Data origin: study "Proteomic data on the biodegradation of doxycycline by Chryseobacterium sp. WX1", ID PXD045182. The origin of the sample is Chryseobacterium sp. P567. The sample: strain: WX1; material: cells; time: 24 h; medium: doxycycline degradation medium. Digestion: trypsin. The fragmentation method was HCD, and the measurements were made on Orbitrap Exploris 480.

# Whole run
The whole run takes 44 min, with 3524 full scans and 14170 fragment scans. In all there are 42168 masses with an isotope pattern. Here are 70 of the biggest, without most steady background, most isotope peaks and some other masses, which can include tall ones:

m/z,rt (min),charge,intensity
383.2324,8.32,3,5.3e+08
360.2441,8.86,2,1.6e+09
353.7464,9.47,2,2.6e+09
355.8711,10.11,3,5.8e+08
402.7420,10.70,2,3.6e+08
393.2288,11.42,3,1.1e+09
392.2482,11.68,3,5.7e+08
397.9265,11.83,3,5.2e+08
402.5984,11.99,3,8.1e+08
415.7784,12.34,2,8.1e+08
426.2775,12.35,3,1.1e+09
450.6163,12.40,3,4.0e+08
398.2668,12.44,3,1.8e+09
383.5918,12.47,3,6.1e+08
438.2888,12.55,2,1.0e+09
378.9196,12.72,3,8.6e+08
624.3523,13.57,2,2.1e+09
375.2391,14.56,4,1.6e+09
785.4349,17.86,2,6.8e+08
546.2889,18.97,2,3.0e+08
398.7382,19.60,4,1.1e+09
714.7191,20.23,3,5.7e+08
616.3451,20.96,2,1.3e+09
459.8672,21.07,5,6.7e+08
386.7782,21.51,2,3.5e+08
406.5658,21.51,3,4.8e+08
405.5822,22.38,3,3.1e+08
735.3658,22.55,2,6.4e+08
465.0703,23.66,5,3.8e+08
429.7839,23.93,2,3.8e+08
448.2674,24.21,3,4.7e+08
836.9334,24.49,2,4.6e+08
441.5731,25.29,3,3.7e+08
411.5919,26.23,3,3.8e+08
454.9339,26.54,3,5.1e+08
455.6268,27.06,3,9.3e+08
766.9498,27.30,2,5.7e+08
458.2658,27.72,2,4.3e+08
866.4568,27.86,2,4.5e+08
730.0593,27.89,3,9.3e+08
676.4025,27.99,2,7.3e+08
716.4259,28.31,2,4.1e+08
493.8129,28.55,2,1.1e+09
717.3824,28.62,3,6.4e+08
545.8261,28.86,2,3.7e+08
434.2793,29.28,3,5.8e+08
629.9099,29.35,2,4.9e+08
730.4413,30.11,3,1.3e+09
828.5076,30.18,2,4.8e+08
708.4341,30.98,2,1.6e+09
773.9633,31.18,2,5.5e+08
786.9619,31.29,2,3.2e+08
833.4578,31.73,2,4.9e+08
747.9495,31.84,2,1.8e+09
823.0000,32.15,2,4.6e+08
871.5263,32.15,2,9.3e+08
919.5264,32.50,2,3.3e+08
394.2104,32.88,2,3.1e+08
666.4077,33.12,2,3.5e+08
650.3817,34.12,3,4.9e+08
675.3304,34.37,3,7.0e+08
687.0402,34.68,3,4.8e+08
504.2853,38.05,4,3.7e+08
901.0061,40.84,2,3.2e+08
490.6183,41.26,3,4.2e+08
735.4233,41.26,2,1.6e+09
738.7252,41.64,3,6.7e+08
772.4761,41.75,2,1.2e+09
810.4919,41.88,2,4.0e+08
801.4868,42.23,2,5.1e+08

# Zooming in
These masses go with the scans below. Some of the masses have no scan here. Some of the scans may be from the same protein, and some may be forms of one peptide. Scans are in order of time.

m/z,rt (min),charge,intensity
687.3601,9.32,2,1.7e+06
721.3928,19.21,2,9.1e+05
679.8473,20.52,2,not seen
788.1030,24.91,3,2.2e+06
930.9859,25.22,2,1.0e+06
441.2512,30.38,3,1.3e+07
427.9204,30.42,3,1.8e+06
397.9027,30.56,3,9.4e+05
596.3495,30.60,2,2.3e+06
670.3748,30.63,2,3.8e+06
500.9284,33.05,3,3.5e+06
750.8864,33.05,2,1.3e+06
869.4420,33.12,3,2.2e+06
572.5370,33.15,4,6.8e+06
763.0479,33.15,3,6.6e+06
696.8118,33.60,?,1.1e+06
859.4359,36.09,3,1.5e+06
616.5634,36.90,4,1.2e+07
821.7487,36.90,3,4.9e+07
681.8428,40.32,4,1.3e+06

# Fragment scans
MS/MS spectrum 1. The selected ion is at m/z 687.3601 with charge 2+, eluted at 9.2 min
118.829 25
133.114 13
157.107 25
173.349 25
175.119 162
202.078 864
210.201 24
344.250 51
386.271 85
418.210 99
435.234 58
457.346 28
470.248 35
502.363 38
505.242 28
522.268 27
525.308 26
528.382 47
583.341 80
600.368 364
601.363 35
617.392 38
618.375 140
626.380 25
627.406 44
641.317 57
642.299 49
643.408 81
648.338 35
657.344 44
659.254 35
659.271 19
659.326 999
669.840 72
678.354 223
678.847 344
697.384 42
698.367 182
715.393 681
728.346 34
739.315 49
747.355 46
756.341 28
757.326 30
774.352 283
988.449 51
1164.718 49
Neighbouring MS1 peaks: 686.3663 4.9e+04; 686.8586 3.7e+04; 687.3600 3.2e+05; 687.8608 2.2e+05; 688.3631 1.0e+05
What it could be:
- (tmt)-RVDN(deam)HSPYR - 99%
From: OmpA family protein (EU348_05920, A0A411DK54, Chryseobacterium indologenes)
Marked peaks: [(175.12, "y1"), (435.23, "y3"), (522.27, "y4"), (659.33, "y5"), (774.35, "y6"), (988.45, "y8"), (386.27, "b1"), (600.37, "b3"), (715.39, "b4"), (470.25, "b6^2+"), (157.11, "y1-H2O"), (418.21, "y3-NH3"), (505.24, "y4-NH3"), (641.32, "y5-H2O"), (642.30, "y5-NH3"), (756.34, "y6-H2O"), (757.33, "y6-NH3"), (583.34, "b3-NH3"), (697.38, "b4-H2O"), (698.37, "b4-NH3"), (457.35, "a2"), (678.35, "prec-H2O^2+"), (678.85, "prec-NH3^2+")]

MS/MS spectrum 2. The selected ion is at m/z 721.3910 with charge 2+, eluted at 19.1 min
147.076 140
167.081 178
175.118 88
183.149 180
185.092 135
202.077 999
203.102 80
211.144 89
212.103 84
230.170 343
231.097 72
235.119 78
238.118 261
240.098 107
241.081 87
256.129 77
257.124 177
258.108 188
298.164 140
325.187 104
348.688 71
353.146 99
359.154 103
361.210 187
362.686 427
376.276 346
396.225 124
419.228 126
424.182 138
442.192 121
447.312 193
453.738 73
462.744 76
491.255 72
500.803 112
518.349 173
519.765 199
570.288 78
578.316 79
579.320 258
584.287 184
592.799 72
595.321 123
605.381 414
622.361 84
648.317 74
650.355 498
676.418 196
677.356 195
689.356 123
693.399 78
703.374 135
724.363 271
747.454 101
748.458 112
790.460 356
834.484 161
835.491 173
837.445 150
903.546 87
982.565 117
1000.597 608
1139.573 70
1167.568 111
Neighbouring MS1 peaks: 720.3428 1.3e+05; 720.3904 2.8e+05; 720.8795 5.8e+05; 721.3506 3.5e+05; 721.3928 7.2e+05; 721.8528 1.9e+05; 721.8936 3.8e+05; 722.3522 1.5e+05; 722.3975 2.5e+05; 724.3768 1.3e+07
What it could be:
- ADPSAPINASAAK(tmt) - 90%
From: Cupin-like domain-containing protein (EU348_19335, A0A411DS56, Chryseobacterium indologenes)
Marked peaks: [(376.28, "y1"), (447.31, "y2"), (518.35, "y3"), (605.38, "y4"), (676.42, "y5"), (790.46, "y6"), (903.55, "y7"), (1000.60, "y8"), (500.80, "y8^2+"), (442.19, "b5"), (353.15, "b4-H2O"), (424.18, "b5-H2O"), (256.13, "a3"), (325.19, "PIN internal"), (396.23, "APIN internal"), (230.17, "whole tag")]

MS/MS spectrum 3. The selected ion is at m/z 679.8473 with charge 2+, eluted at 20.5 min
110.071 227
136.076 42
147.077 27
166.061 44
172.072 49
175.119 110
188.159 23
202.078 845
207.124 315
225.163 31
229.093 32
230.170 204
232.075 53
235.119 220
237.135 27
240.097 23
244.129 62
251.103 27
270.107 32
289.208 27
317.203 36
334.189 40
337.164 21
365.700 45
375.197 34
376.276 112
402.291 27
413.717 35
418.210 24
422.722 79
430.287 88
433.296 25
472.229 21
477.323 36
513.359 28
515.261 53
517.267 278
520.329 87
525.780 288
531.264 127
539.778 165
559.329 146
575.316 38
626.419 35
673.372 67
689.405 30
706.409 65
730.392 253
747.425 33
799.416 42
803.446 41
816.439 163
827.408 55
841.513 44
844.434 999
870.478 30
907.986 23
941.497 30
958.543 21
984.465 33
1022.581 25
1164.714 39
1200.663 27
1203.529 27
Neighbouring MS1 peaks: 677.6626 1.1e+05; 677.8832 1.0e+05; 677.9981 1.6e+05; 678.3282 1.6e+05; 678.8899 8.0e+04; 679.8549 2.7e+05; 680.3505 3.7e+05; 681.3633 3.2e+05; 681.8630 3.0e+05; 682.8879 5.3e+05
What it could be:
- (tmt)-SLENGNPHVY - 99%
From: Proline dehydrogenase (EU348_02660, A0A411DIB4, Chryseobacterium indologenes)
Marked peaks: [(418.21, "y3"), (515.26, "y4"), (317.20, "b1"), (430.29, "b2"), (559.33, "b3"), (673.37, "b4"), (730.39, "b5"), (844.43, "b6"), (941.50, "b7"), (539.78, "b8^2+"), (827.41, "b6-NH3"), (531.26, "b8-NH3^2+"), (289.21, "a1"), (402.29, "a2"), (816.44, "a6"), (334.19, "PHV internal"), (110.07, "immonium H"), (136.08, "immonium Y"), (230.17, "whole tag")]

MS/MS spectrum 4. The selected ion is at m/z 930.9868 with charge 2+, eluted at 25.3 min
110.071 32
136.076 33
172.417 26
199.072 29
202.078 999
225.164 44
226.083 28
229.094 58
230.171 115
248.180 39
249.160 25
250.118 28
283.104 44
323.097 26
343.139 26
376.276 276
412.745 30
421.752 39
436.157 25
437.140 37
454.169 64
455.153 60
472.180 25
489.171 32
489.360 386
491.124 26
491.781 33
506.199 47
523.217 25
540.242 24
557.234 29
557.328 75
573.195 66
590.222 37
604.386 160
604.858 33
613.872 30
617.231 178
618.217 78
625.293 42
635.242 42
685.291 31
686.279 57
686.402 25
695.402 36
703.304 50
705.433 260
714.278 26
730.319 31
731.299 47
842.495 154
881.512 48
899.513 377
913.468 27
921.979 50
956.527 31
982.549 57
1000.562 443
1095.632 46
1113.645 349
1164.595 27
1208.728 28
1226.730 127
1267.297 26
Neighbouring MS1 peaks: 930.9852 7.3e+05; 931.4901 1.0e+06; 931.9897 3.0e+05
What it could be:
- ENGGNYLLTGHTDIK(tmt) - 99%
From: OmpA family protein (EU348_05920, A0A411DK54, Chryseobacterium indologenes)
Marked peaks: [(376.28, "y1"), (489.36, "y2"), (604.39, "y3"), (705.43, "y4"), (842.50, "y5"), (899.51, "y6"), (1000.56, "y7"), (1113.65, "y8"), (557.33, "y8^2+"), (1226.73, "y9"), (613.87, "y9^2+"), (695.40, "y10^2+"), (472.18, "b5"), (635.24, "b6"), (881.51, "y6-H2O"), (982.55, "y7-H2O"), (491.78, "y7-H2O^2+"), (1095.63, "y8-H2O"), (1208.73, "y9-H2O"), (604.86, "y9-H2O^2+"), (686.40, "y10-H2O^2+"), (226.08, "b2-H2O"), (283.10, "b3-H2O"), (454.17, "b5-H2O"), (455.15, "b5-NH3"), (617.23, "b6-H2O"), (618.22, "b6-NH3"), (730.32, "b7-H2O"), (731.30, "b7-NH3"), (921.98, "prec-H2O^2+"), (229.09, "NGG internal"), (343.14, "NGGN internal"), (110.07, "immonium H"), (136.08, "immonium Y"), (230.17, "whole tag")]

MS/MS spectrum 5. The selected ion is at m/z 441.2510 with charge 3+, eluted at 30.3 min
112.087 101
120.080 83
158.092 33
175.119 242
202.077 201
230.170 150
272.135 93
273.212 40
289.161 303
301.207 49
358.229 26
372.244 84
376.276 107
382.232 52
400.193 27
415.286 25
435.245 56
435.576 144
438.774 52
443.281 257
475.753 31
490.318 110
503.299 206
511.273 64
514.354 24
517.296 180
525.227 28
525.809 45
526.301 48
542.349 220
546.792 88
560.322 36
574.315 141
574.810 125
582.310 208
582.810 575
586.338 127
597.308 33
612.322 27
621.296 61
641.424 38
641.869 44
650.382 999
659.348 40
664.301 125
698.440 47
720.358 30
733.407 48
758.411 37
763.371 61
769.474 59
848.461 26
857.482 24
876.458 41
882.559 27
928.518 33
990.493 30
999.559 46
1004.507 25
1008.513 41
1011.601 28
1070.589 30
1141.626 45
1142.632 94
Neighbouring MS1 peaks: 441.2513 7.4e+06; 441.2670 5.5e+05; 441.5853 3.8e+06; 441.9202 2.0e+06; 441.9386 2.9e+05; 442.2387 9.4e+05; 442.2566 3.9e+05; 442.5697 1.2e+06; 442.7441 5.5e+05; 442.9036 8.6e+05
What it could be:
- (tmt)-AAAVVGALENR, carrying a sodium ion in place of a proton (+21.982 Da) at an undetermined site - 90%
From: OmpA family protein (EU348_05920, A0A411DK54, Chryseobacterium indologenes)
Marked peaks: [(175.12, "y1"), (289.16, "y2"), (475.75, "y9^2+"), (511.27, "y10^2+"), (301.21, "b1"), (372.24, "b2"), (443.28, "b3"), (542.35, "b4"), (698.44, "b6"), (769.47, "b7"), (882.56, "b8"), (158.09, "y1-NH3"), (272.14, "y2-NH3"), (664.30, "y6-NH3"), (763.37, "y7-NH3"), (1004.51, "y10-NH3"), (273.21, "a1"), (415.29, "a3"), (514.35, "a4"), (435.25, "prec-H2O^3+"), (435.58, "prec-NH3^3+"), (112.09, "immonium R-NH3"), (230.17, "whole tag")]

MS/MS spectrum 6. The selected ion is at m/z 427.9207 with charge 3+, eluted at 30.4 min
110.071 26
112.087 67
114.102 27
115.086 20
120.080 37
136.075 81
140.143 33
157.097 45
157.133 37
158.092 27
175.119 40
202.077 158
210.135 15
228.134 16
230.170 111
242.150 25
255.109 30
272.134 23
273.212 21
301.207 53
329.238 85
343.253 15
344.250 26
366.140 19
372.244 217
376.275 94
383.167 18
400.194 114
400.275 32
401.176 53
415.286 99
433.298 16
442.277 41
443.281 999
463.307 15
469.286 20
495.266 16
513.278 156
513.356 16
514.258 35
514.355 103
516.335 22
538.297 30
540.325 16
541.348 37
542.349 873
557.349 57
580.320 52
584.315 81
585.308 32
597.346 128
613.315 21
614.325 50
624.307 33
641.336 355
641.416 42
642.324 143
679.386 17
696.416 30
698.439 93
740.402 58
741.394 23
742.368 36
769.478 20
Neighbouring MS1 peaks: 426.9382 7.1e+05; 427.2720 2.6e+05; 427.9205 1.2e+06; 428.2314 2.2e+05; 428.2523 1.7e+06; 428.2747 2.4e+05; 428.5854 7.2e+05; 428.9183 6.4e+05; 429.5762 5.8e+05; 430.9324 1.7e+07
Compared with scan 5, this peptide measures about 39.99 Da lighter. The peaks in common include that scan's b1, b2, b3, b4, b6, b7 and y1.
What it could be:
- (tmt)-AAAVVGALE(-h2o)NR - 90%
From: OmpA family protein (EU348_05920, A0A411DK54, Chryseobacterium indologenes)
Marked peaks: [(175.12, "y1"), (400.19, "y3"), (513.28, "y4"), (584.32, "y5"), (641.34, "y6"), (740.40, "y7"), (301.21, "b1"), (372.24, "b2"), (443.28, "b3"), (542.35, "b4"), (641.42, "b5"), (698.44, "b6"), (769.48, "b7"), (158.09, "y1-NH3"), (272.13, "y2-NH3"), (383.17, "y3-NH3"), (495.27, "y4-H2O"), (624.31, "y6-NH3"), (273.21, "a1"), (344.25, "a2"), (415.29, "a3"), (514.36, "a4"), (157.10, "VG internal"), (228.13, "VGA internal"), (242.15, "AAV internal"), (112.09, "immonium R-NH3"), (230.17, "whole tag")]

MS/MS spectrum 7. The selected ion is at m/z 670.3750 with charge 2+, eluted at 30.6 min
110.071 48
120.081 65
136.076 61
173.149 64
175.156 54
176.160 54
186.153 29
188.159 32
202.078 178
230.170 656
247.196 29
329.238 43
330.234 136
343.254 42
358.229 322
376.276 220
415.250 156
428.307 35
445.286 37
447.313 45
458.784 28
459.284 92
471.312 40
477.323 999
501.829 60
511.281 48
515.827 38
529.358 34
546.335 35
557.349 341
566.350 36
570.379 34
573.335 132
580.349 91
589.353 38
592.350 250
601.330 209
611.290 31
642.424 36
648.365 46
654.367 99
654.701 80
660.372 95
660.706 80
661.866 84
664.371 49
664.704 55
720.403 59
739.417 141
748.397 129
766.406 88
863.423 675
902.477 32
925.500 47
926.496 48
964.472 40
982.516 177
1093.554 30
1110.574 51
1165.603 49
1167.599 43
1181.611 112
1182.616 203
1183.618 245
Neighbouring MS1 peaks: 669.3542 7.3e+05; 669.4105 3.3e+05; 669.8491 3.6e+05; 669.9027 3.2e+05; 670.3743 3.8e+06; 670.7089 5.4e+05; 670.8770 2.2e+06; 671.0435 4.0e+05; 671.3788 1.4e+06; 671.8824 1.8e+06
What it could be:
- (tmt)-QGWFN(deam)TK(tmt) - 99%
From: OmpA family protein (EU348_05920, A0A411DK54, Chryseobacterium indologenes)
Marked peaks: [(376.28, "y1"), (477.32, "y2"), (592.35, "y3"), (739.42, "y4"), (925.50, "y5"), (982.52, "y6"), (358.23, "b1"), (415.25, "b2"), (601.33, "b3"), (748.40, "b4"), (863.42, "b5"), (964.47, "b6"), (330.23, "a1"), (573.34, "a3"), (720.40, "a4"), (661.87, "prec-NH3^2+"), (120.08, "immonium F"), (230.17, "whole tag"), (926.50, "y5 M+1")]

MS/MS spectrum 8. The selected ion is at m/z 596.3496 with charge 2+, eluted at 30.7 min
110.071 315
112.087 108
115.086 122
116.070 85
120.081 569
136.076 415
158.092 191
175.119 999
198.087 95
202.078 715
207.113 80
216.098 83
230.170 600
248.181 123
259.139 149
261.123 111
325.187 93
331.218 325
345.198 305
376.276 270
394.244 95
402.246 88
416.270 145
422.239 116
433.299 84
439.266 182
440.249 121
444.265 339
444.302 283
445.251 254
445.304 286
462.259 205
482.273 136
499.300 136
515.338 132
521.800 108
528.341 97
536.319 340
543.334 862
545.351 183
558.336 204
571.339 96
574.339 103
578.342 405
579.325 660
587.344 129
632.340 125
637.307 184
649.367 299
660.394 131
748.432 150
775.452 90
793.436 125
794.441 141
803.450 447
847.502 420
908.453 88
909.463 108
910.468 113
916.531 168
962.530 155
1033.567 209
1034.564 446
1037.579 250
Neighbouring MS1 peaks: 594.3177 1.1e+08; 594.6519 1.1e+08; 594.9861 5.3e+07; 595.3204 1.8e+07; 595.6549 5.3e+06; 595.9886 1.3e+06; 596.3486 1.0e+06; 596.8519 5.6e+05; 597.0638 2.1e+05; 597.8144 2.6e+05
What it could be:
- (tmt)-DVVPYLTR - 85%
From: Proline dehydrogenase (EU348_02660, A0A411DIB4, Chryseobacterium indologenes)
Marked peaks: [(175.12, "y1"), (649.37, "y5"), (325.19, "y5^2+"), (748.43, "y6"), (847.50, "y7"), (345.20, "b1"), (444.27, "b2"), (543.33, "b3"), (803.45, "b5"), (916.53, "b6"), (158.09, "y1-NH3"), (259.14, "y2-NH3"), (632.34, "y5-NH3"), (416.27, "a2"), (515.34, "a3"), (775.45, "a5"), (587.34, "prec-H2O^2+"), (112.09, "immonium R-NH3"), (136.08, "immonium Y"), (230.17, "whole tag")]

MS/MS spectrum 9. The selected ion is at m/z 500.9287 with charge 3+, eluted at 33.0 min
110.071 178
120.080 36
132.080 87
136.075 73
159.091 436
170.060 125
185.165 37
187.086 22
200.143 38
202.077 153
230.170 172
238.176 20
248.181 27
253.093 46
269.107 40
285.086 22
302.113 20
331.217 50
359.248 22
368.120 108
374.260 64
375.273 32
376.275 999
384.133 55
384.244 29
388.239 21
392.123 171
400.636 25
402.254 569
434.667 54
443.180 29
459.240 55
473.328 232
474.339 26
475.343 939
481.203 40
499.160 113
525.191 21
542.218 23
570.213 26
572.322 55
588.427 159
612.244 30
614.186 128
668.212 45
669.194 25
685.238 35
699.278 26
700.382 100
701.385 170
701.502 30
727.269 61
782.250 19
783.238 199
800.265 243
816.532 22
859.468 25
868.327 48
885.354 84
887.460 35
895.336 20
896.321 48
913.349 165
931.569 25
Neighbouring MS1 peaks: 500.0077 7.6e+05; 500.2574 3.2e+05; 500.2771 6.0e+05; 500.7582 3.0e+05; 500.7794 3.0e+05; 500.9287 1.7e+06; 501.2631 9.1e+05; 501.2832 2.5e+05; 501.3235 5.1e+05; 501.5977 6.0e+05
What it could be:
- WDMHDDLLVK(tmt) - 99%
From: Transcription antitermination protein NusB (EU348_01975, A0A411DHY2, Chryseobacterium indologenes)
Marked peaks: [(376.28, "y1"), (475.34, "y2"), (238.18, "y2^2+"), (588.43, "y3"), (816.53, "y5"), (931.57, "y6"), (302.11, "b2"), (570.21, "b4"), (685.24, "b5"), (800.27, "b6"), (400.64, "b6^2+"), (913.35, "b7"), (359.25, "y1-NH3"), (782.25, "b6-H2O"), (895.34, "b7-H2O"), (542.22, "a4"), (885.35, "a7"), (253.09, "HD internal"), (269.11, "MH internal"), (368.12, "HDD internal"), (384.13, "DMH internal"), (481.20, "HDDL internal"), (499.16, "DMHD internal"), (110.07, "immonium H"), (159.09, "immonium W"), (230.17, "whole tag")]

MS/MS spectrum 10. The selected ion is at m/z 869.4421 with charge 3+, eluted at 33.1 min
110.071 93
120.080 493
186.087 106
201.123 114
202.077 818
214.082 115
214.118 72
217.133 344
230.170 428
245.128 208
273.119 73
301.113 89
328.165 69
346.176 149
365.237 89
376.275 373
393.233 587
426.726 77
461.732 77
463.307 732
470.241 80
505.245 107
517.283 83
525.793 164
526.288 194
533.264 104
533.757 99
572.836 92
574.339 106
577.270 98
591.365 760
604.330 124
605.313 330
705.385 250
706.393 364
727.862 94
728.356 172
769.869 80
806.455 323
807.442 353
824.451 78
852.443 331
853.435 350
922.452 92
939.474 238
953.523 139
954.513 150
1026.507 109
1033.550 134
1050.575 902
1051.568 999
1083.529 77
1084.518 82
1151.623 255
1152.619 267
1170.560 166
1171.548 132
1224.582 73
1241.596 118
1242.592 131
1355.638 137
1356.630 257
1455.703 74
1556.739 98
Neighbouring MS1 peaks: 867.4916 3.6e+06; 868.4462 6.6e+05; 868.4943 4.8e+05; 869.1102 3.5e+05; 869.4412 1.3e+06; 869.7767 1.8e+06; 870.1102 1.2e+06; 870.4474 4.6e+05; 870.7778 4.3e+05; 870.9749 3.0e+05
What it could be:
- (tmt)-YPNTFSSGSANVTPFTN(deam)QSK(tmt) - 55%
- (tmt)-YPNTFSSGSAN(deam)VTPFTNQSK(tmt) - 40%
From: OmpA family protein (EU348_05920, A0A411DK54, Chryseobacterium indologenes)
Marked peaks, taking the likeliest candidate: [(376.28, "y1"), (463.31, "y2"), (591.37, "y3"), (706.39, "y4"), (807.44, "y5"), (954.51, "y6"), (1051.57, "y7"), (526.29, "y7^2+"), (1152.62, "y8"), (393.23, "b1"), (604.33, "b3"), (705.39, "b4"), (852.44, "b5"), (939.47, "b6"), (1026.51, "b7"), (1083.53, "b8"), (1170.56, "b9"), (1241.60, "b10"), (1355.64, "b11"), (574.34, "y3-NH3"), (1033.55, "y7-H2O"), (517.28, "y7-H2O^2+"), (922.45, "b6-NH3"), (1224.58, "b10-NH3"), (365.24, "a1"), (824.45, "a5"), (186.09, "AN internal"), (201.12, "VT internal"), (214.12, "NV internal"), (217.13, "PF-CO internal"), (245.13, "PF internal"), (273.12, "SAN internal"), (328.17, "TPF-H2O internal"), (346.18, "TPF internal"), (120.08, "immonium F"), (230.17, "whole tag"), (1242.59, "b10 M+1")]

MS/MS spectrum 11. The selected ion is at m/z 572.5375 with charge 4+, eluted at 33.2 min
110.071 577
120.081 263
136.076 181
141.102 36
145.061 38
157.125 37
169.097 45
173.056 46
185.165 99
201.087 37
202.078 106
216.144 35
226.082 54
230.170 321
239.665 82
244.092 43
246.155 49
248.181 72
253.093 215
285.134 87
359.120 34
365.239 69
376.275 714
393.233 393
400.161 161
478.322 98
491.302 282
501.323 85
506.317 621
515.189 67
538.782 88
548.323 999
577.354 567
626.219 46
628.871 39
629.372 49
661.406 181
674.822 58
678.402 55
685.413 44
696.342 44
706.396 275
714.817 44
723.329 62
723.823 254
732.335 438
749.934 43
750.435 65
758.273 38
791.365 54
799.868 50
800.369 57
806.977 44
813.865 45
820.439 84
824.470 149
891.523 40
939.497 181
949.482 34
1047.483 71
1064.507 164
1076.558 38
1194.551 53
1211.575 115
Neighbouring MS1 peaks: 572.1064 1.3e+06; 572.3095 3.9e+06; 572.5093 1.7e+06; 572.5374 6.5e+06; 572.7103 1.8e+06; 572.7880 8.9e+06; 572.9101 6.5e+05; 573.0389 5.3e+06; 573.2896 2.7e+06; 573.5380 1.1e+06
What it could be:
- (tmt)-YIAENEDFHDYLGDK(tmt) - 99%
From: Transcription antitermination protein NusB (EU348_01975, A0A411DHY2, Chryseobacterium indologenes)
Marked peaks: [(376.28, "y1"), (491.30, "y2"), (246.16, "y2^2+"), (548.32, "y3"), (661.41, "y4"), (824.47, "y5"), (939.50, "y6"), (1076.56, "y7"), (538.78, "y7^2+"), (791.37, "y11^2+"), (393.23, "b1"), (506.32, "b2"), (577.35, "b3"), (706.40, "b4"), (820.44, "b5"), (949.48, "b6"), (1064.51, "b7"), (1211.58, "b8"), (674.82, "b9^2+"), (732.34, "b10^2+"), (813.87, "b11^2+"), (1047.48, "b7-NH3"), (1194.55, "b8-NH3"), (723.33, "b10-H2O^2+"), (723.82, "b10-NH3^2+"), (365.24, "a1"), (478.32, "a2"), (678.40, "a4"), (145.06, "GD-CO internal"), (173.06, "GD internal"), (201.09, "AE internal"), (226.08, "EN-H2O internal"), (244.09, "EN internal"), (253.09, "HD internal"), (285.13, "FH internal"), (359.12, "NED internal"), (400.16, "DFH internal"), (515.19, "DFHD internal"), (110.07, "immonium H"), (120.08, "immonium F"), (136.08, "immonium Y"), (230.17, "whole tag")]

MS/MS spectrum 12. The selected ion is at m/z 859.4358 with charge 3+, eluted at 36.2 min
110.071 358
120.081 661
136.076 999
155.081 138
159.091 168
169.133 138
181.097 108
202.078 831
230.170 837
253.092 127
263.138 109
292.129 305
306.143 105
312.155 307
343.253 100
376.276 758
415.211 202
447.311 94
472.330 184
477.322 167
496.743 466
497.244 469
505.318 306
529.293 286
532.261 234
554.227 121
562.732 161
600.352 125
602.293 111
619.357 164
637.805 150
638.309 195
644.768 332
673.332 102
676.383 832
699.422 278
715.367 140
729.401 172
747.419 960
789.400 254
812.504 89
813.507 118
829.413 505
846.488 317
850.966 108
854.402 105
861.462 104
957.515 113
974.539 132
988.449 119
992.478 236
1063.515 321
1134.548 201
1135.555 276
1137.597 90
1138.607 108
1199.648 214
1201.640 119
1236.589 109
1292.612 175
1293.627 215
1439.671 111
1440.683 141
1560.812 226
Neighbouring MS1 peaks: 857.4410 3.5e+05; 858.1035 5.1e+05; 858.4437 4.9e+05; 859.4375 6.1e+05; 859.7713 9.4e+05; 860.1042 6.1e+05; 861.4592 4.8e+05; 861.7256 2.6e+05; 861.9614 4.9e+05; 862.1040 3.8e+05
What it could be:
- (tmt)-GNQWNYAATGFYQVAGNEK(tmt) - 99%
From: Transporter (EU348_12580, A0A411DNV3, Chryseobacterium indologenes)
Marked peaks: [(376.28, "y1"), (505.32, "y2"), (619.36, "y3"), (676.38, "y4"), (747.42, "y5"), (846.49, "y6"), (974.54, "y7"), (1137.60, "y8"), (529.29, "b3"), (715.37, "b4"), (829.41, "b5"), (992.48, "b6"), (1063.52, "b7"), (1134.55, "b8"), (1292.61, "b10"), (1439.67, "b11"), (729.40, "y5-H2O"), (957.52, "y7-NH3"), (292.13, "YQ internal"), (306.14, "YAA internal"), (120.08, "immonium F"), (136.08, "immonium Y"), (159.09, "immonium W"), (230.17, "whole tag"), (1135.56, "b8 M+1"), (1138.61, "y8 M+1"), (1440.68, "b11 M+1")]

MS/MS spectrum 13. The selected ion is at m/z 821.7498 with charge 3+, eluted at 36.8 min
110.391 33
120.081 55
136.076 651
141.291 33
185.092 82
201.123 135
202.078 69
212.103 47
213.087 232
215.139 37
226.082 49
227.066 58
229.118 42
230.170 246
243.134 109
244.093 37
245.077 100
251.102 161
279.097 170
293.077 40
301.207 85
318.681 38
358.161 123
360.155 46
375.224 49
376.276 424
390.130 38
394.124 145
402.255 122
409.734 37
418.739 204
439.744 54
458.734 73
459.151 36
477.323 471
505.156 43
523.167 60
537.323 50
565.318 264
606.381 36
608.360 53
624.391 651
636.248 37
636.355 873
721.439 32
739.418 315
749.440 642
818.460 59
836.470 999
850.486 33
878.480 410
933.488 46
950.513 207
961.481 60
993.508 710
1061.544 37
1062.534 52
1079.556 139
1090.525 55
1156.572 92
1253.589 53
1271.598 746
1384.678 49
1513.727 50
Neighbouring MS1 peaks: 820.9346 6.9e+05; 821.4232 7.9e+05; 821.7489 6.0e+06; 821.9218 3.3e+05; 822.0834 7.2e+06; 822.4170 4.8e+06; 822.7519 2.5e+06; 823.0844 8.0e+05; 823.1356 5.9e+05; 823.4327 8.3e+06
What it could be:
- (tmt)-ATYALEDYDIENPDFTK(tmt) - 99%
From: Cupin-like domain-containing protein (EU348_19335, A0A411DS56, Chryseobacterium indologenes)
Marked peaks: [(376.28, "y1"), (477.32, "y2"), (624.39, "y3"), (739.42, "y4"), (836.47, "y5"), (418.74, "y5^2+"), (950.51, "y6"), (1079.56, "y7"), (301.21, "b1"), (402.26, "b2"), (565.32, "b3"), (636.36, "b4"), (749.44, "b5"), (878.48, "b6"), (993.51, "b7"), (1156.57, "b8"), (1271.60, "b9"), (1384.68, "b10"), (1513.73, "b11"), (606.38, "y3-H2O"), (818.46, "y5-H2O"), (409.73, "y5-H2O^2+"), (933.49, "y6-NH3"), (1061.54, "y7-H2O"), (1062.53, "y7-NH3"), (1253.59, "b9-H2O"), (537.32, "a3"), (608.36, "a4"), (721.44, "a5"), (850.49, "a6"), (185.09, "PD-CO internal"), (201.12, "DI-CO internal"), (212.10, "NP internal"), (213.09, "PD internal"), (215.14, "LE-CO internal"), (226.08, "EN-H2O internal"), (227.07, "ED-H2O internal"), (229.12, "DI internal"), (243.13, "LE internal"), (244.09, "EN internal"), (245.08, "ED internal"), (251.10, "DY-CO internal"), (279.10, "DY internal"), (358.16, "LED internal"), (360.16, "PDF internal"), (394.12, "DYD internal"), (523.17, "EDYD internal"), (120.08, "immonium F"), (136.08, "immonium Y"), (230.17, "whole tag")]

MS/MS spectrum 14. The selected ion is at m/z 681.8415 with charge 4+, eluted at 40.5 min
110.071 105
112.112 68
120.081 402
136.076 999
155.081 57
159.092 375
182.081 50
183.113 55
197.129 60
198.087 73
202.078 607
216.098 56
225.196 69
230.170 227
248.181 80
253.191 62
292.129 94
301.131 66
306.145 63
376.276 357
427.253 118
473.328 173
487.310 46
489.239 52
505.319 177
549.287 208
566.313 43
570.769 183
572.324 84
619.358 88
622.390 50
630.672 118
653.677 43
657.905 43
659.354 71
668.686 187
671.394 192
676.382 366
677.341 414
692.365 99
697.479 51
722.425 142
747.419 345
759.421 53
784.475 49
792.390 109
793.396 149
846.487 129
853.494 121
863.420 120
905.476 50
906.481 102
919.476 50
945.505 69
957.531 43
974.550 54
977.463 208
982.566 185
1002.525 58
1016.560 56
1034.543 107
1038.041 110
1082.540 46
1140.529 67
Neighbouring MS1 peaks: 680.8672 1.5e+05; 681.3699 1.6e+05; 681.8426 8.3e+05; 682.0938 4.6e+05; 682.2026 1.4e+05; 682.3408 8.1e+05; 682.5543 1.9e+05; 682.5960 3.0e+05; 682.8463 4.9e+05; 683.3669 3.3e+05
Relative to scan 12, the neutral mass is about 148.05 Da heavier. Recurring here: that scan's y1, y2, y3, y4, y5, y6 and y7. Moved by the same mass: scan 12's b3 to 677.34 (b4 here), b4 to 863.42 (b5 here), b5 to 977.46 (b6 here), b6 to 1140.53 (b7 here).
What it could be:
- (tmt)-FGN(deam)QWNYAATGFYQVAGNEK(tmt) - 95%
From: Transporter (EU348_12580, A0A411DNV3, Chryseobacterium indologenes)
Marked peaks: [(376.28, "y1"), (505.32, "y2"), (619.36, "y3"), (676.38, "y4"), (747.42, "y5"), (846.49, "y6"), (974.55, "y7"), (549.29, "b3"), (677.34, "b4"), (863.42, "b5"), (977.46, "b6"), (1140.53, "b7"), (487.31, "y2-H2O"), (659.35, "y4-NH3"), (957.53, "y7-NH3"), (292.13, "YQ internal"), (301.13, "WN internal"), (306.15, "YAA internal"), (120.08, "immonium F"), (136.08, "immonium Y"), (159.09, "immonium W"), (230.17, "whole tag")]

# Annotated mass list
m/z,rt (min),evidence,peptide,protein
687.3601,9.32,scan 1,(tmt)-RVDN(deam)HSPYR,OmpA family protein (A0A411DK54)
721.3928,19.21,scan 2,ADPSAPINASAAK(tmt),Cupin-like domain-containing protein (A0A411DS56)
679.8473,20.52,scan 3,(tmt)-SLENGNPHVY,Proline dehydrogenase (A0A411DIB4)
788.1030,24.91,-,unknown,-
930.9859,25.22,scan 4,ENGGNYLLTGHTDIK(tmt),OmpA family protein (A0A411DK54)
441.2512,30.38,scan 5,(tmt)-AAAVVGALENR with a sodium ion in place of a proton (+21.982 Da) (unlocalised),OmpA family protein (A0A411DK54)
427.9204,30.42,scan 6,(tmt)-AAAVVGALE(-h2o)NR,OmpA family protein (A0A411DK54)
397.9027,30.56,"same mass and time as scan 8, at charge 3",(tmt)-DVVPYLTR,Proline dehydrogenase (A0A411DIB4)
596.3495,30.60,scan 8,(tmt)-DVVPYLTR,Proline dehydrogenase (A0A411DIB4)
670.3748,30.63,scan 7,(tmt)-QGWFN(deam)TK(tmt),OmpA family protein (A0A411DK54)
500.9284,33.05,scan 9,WDMHDDLLVK(tmt),Transcription antitermination protein NusB (A0A411DHY2)
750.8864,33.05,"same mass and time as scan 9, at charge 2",WDMHDDLLVK(tmt),Transcription antitermination protein NusB (A0A411DHY2)
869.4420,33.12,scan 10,(tmt)-YPNTFSSGSANVTPFTN(deam)QSK(tmt) (site uncertain),OmpA family protein (A0A411DK54)
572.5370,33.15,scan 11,(tmt)-YIAENEDFHDYLGDK(tmt),Transcription antitermination protein NusB (A0A411DHY2)
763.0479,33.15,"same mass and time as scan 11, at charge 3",(tmt)-YIAENEDFHDYLGDK(tmt),Transcription antitermination protein NusB (A0A411DHY2)
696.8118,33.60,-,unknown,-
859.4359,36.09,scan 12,(tmt)-GNQWNYAATGFYQVAGNEK(tmt),Transporter (A0A411DNV3)
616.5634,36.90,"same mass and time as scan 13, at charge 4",(tmt)-ATYALEDYDIENPDFTK(tmt),Cupin-like domain-containing protein (A0A411DS56)
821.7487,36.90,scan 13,(tmt)-ATYALEDYDIENPDFTK(tmt),Cupin-like domain-containing protein (A0A411DS56)
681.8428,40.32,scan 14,(tmt)-FGN(deam)QWNYAATGFYQVAGNEK(tmt),Transporter (A0A411DNV3)

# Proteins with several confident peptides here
- Scans 1, 4, 5, 6, 7 and 10: 5 peptides of OmpA family protein (EU348_05920, A0A411DK54, Chryseobacterium indologenes). These scans cover residues 31-50, 112-118, 150-158, 399-413 and 427-437 of its 508 residues.
- Scans 2 and 13: 2 peptides of Cupin-like domain-containing protein (EU348_19335, A0A411DS56, Chryseobacterium indologenes). These scans cover residues 67-79 and 179-195 of its 293 residues.
- Scans 3 and 8: 2 peptides of Proline dehydrogenase (EU348_02660, A0A411DIB4, Chryseobacterium indologenes). These scans cover residues 311-320 and 353-360 of its 388 residues.
- Scans 9 and 11: 2 peptides of Transcription antitermination protein NusB (EU348_01975, A0A411DHY2, Chryseobacterium indologenes). These scans cover residues 108-117 and 153-167 of its 301 residues.
- Scans 12 and 14: 2 peptides of Transporter (EU348_12580, A0A411DNV3, Chryseobacterium indologenes). These scans cover residues 218-237 of its 315 residues.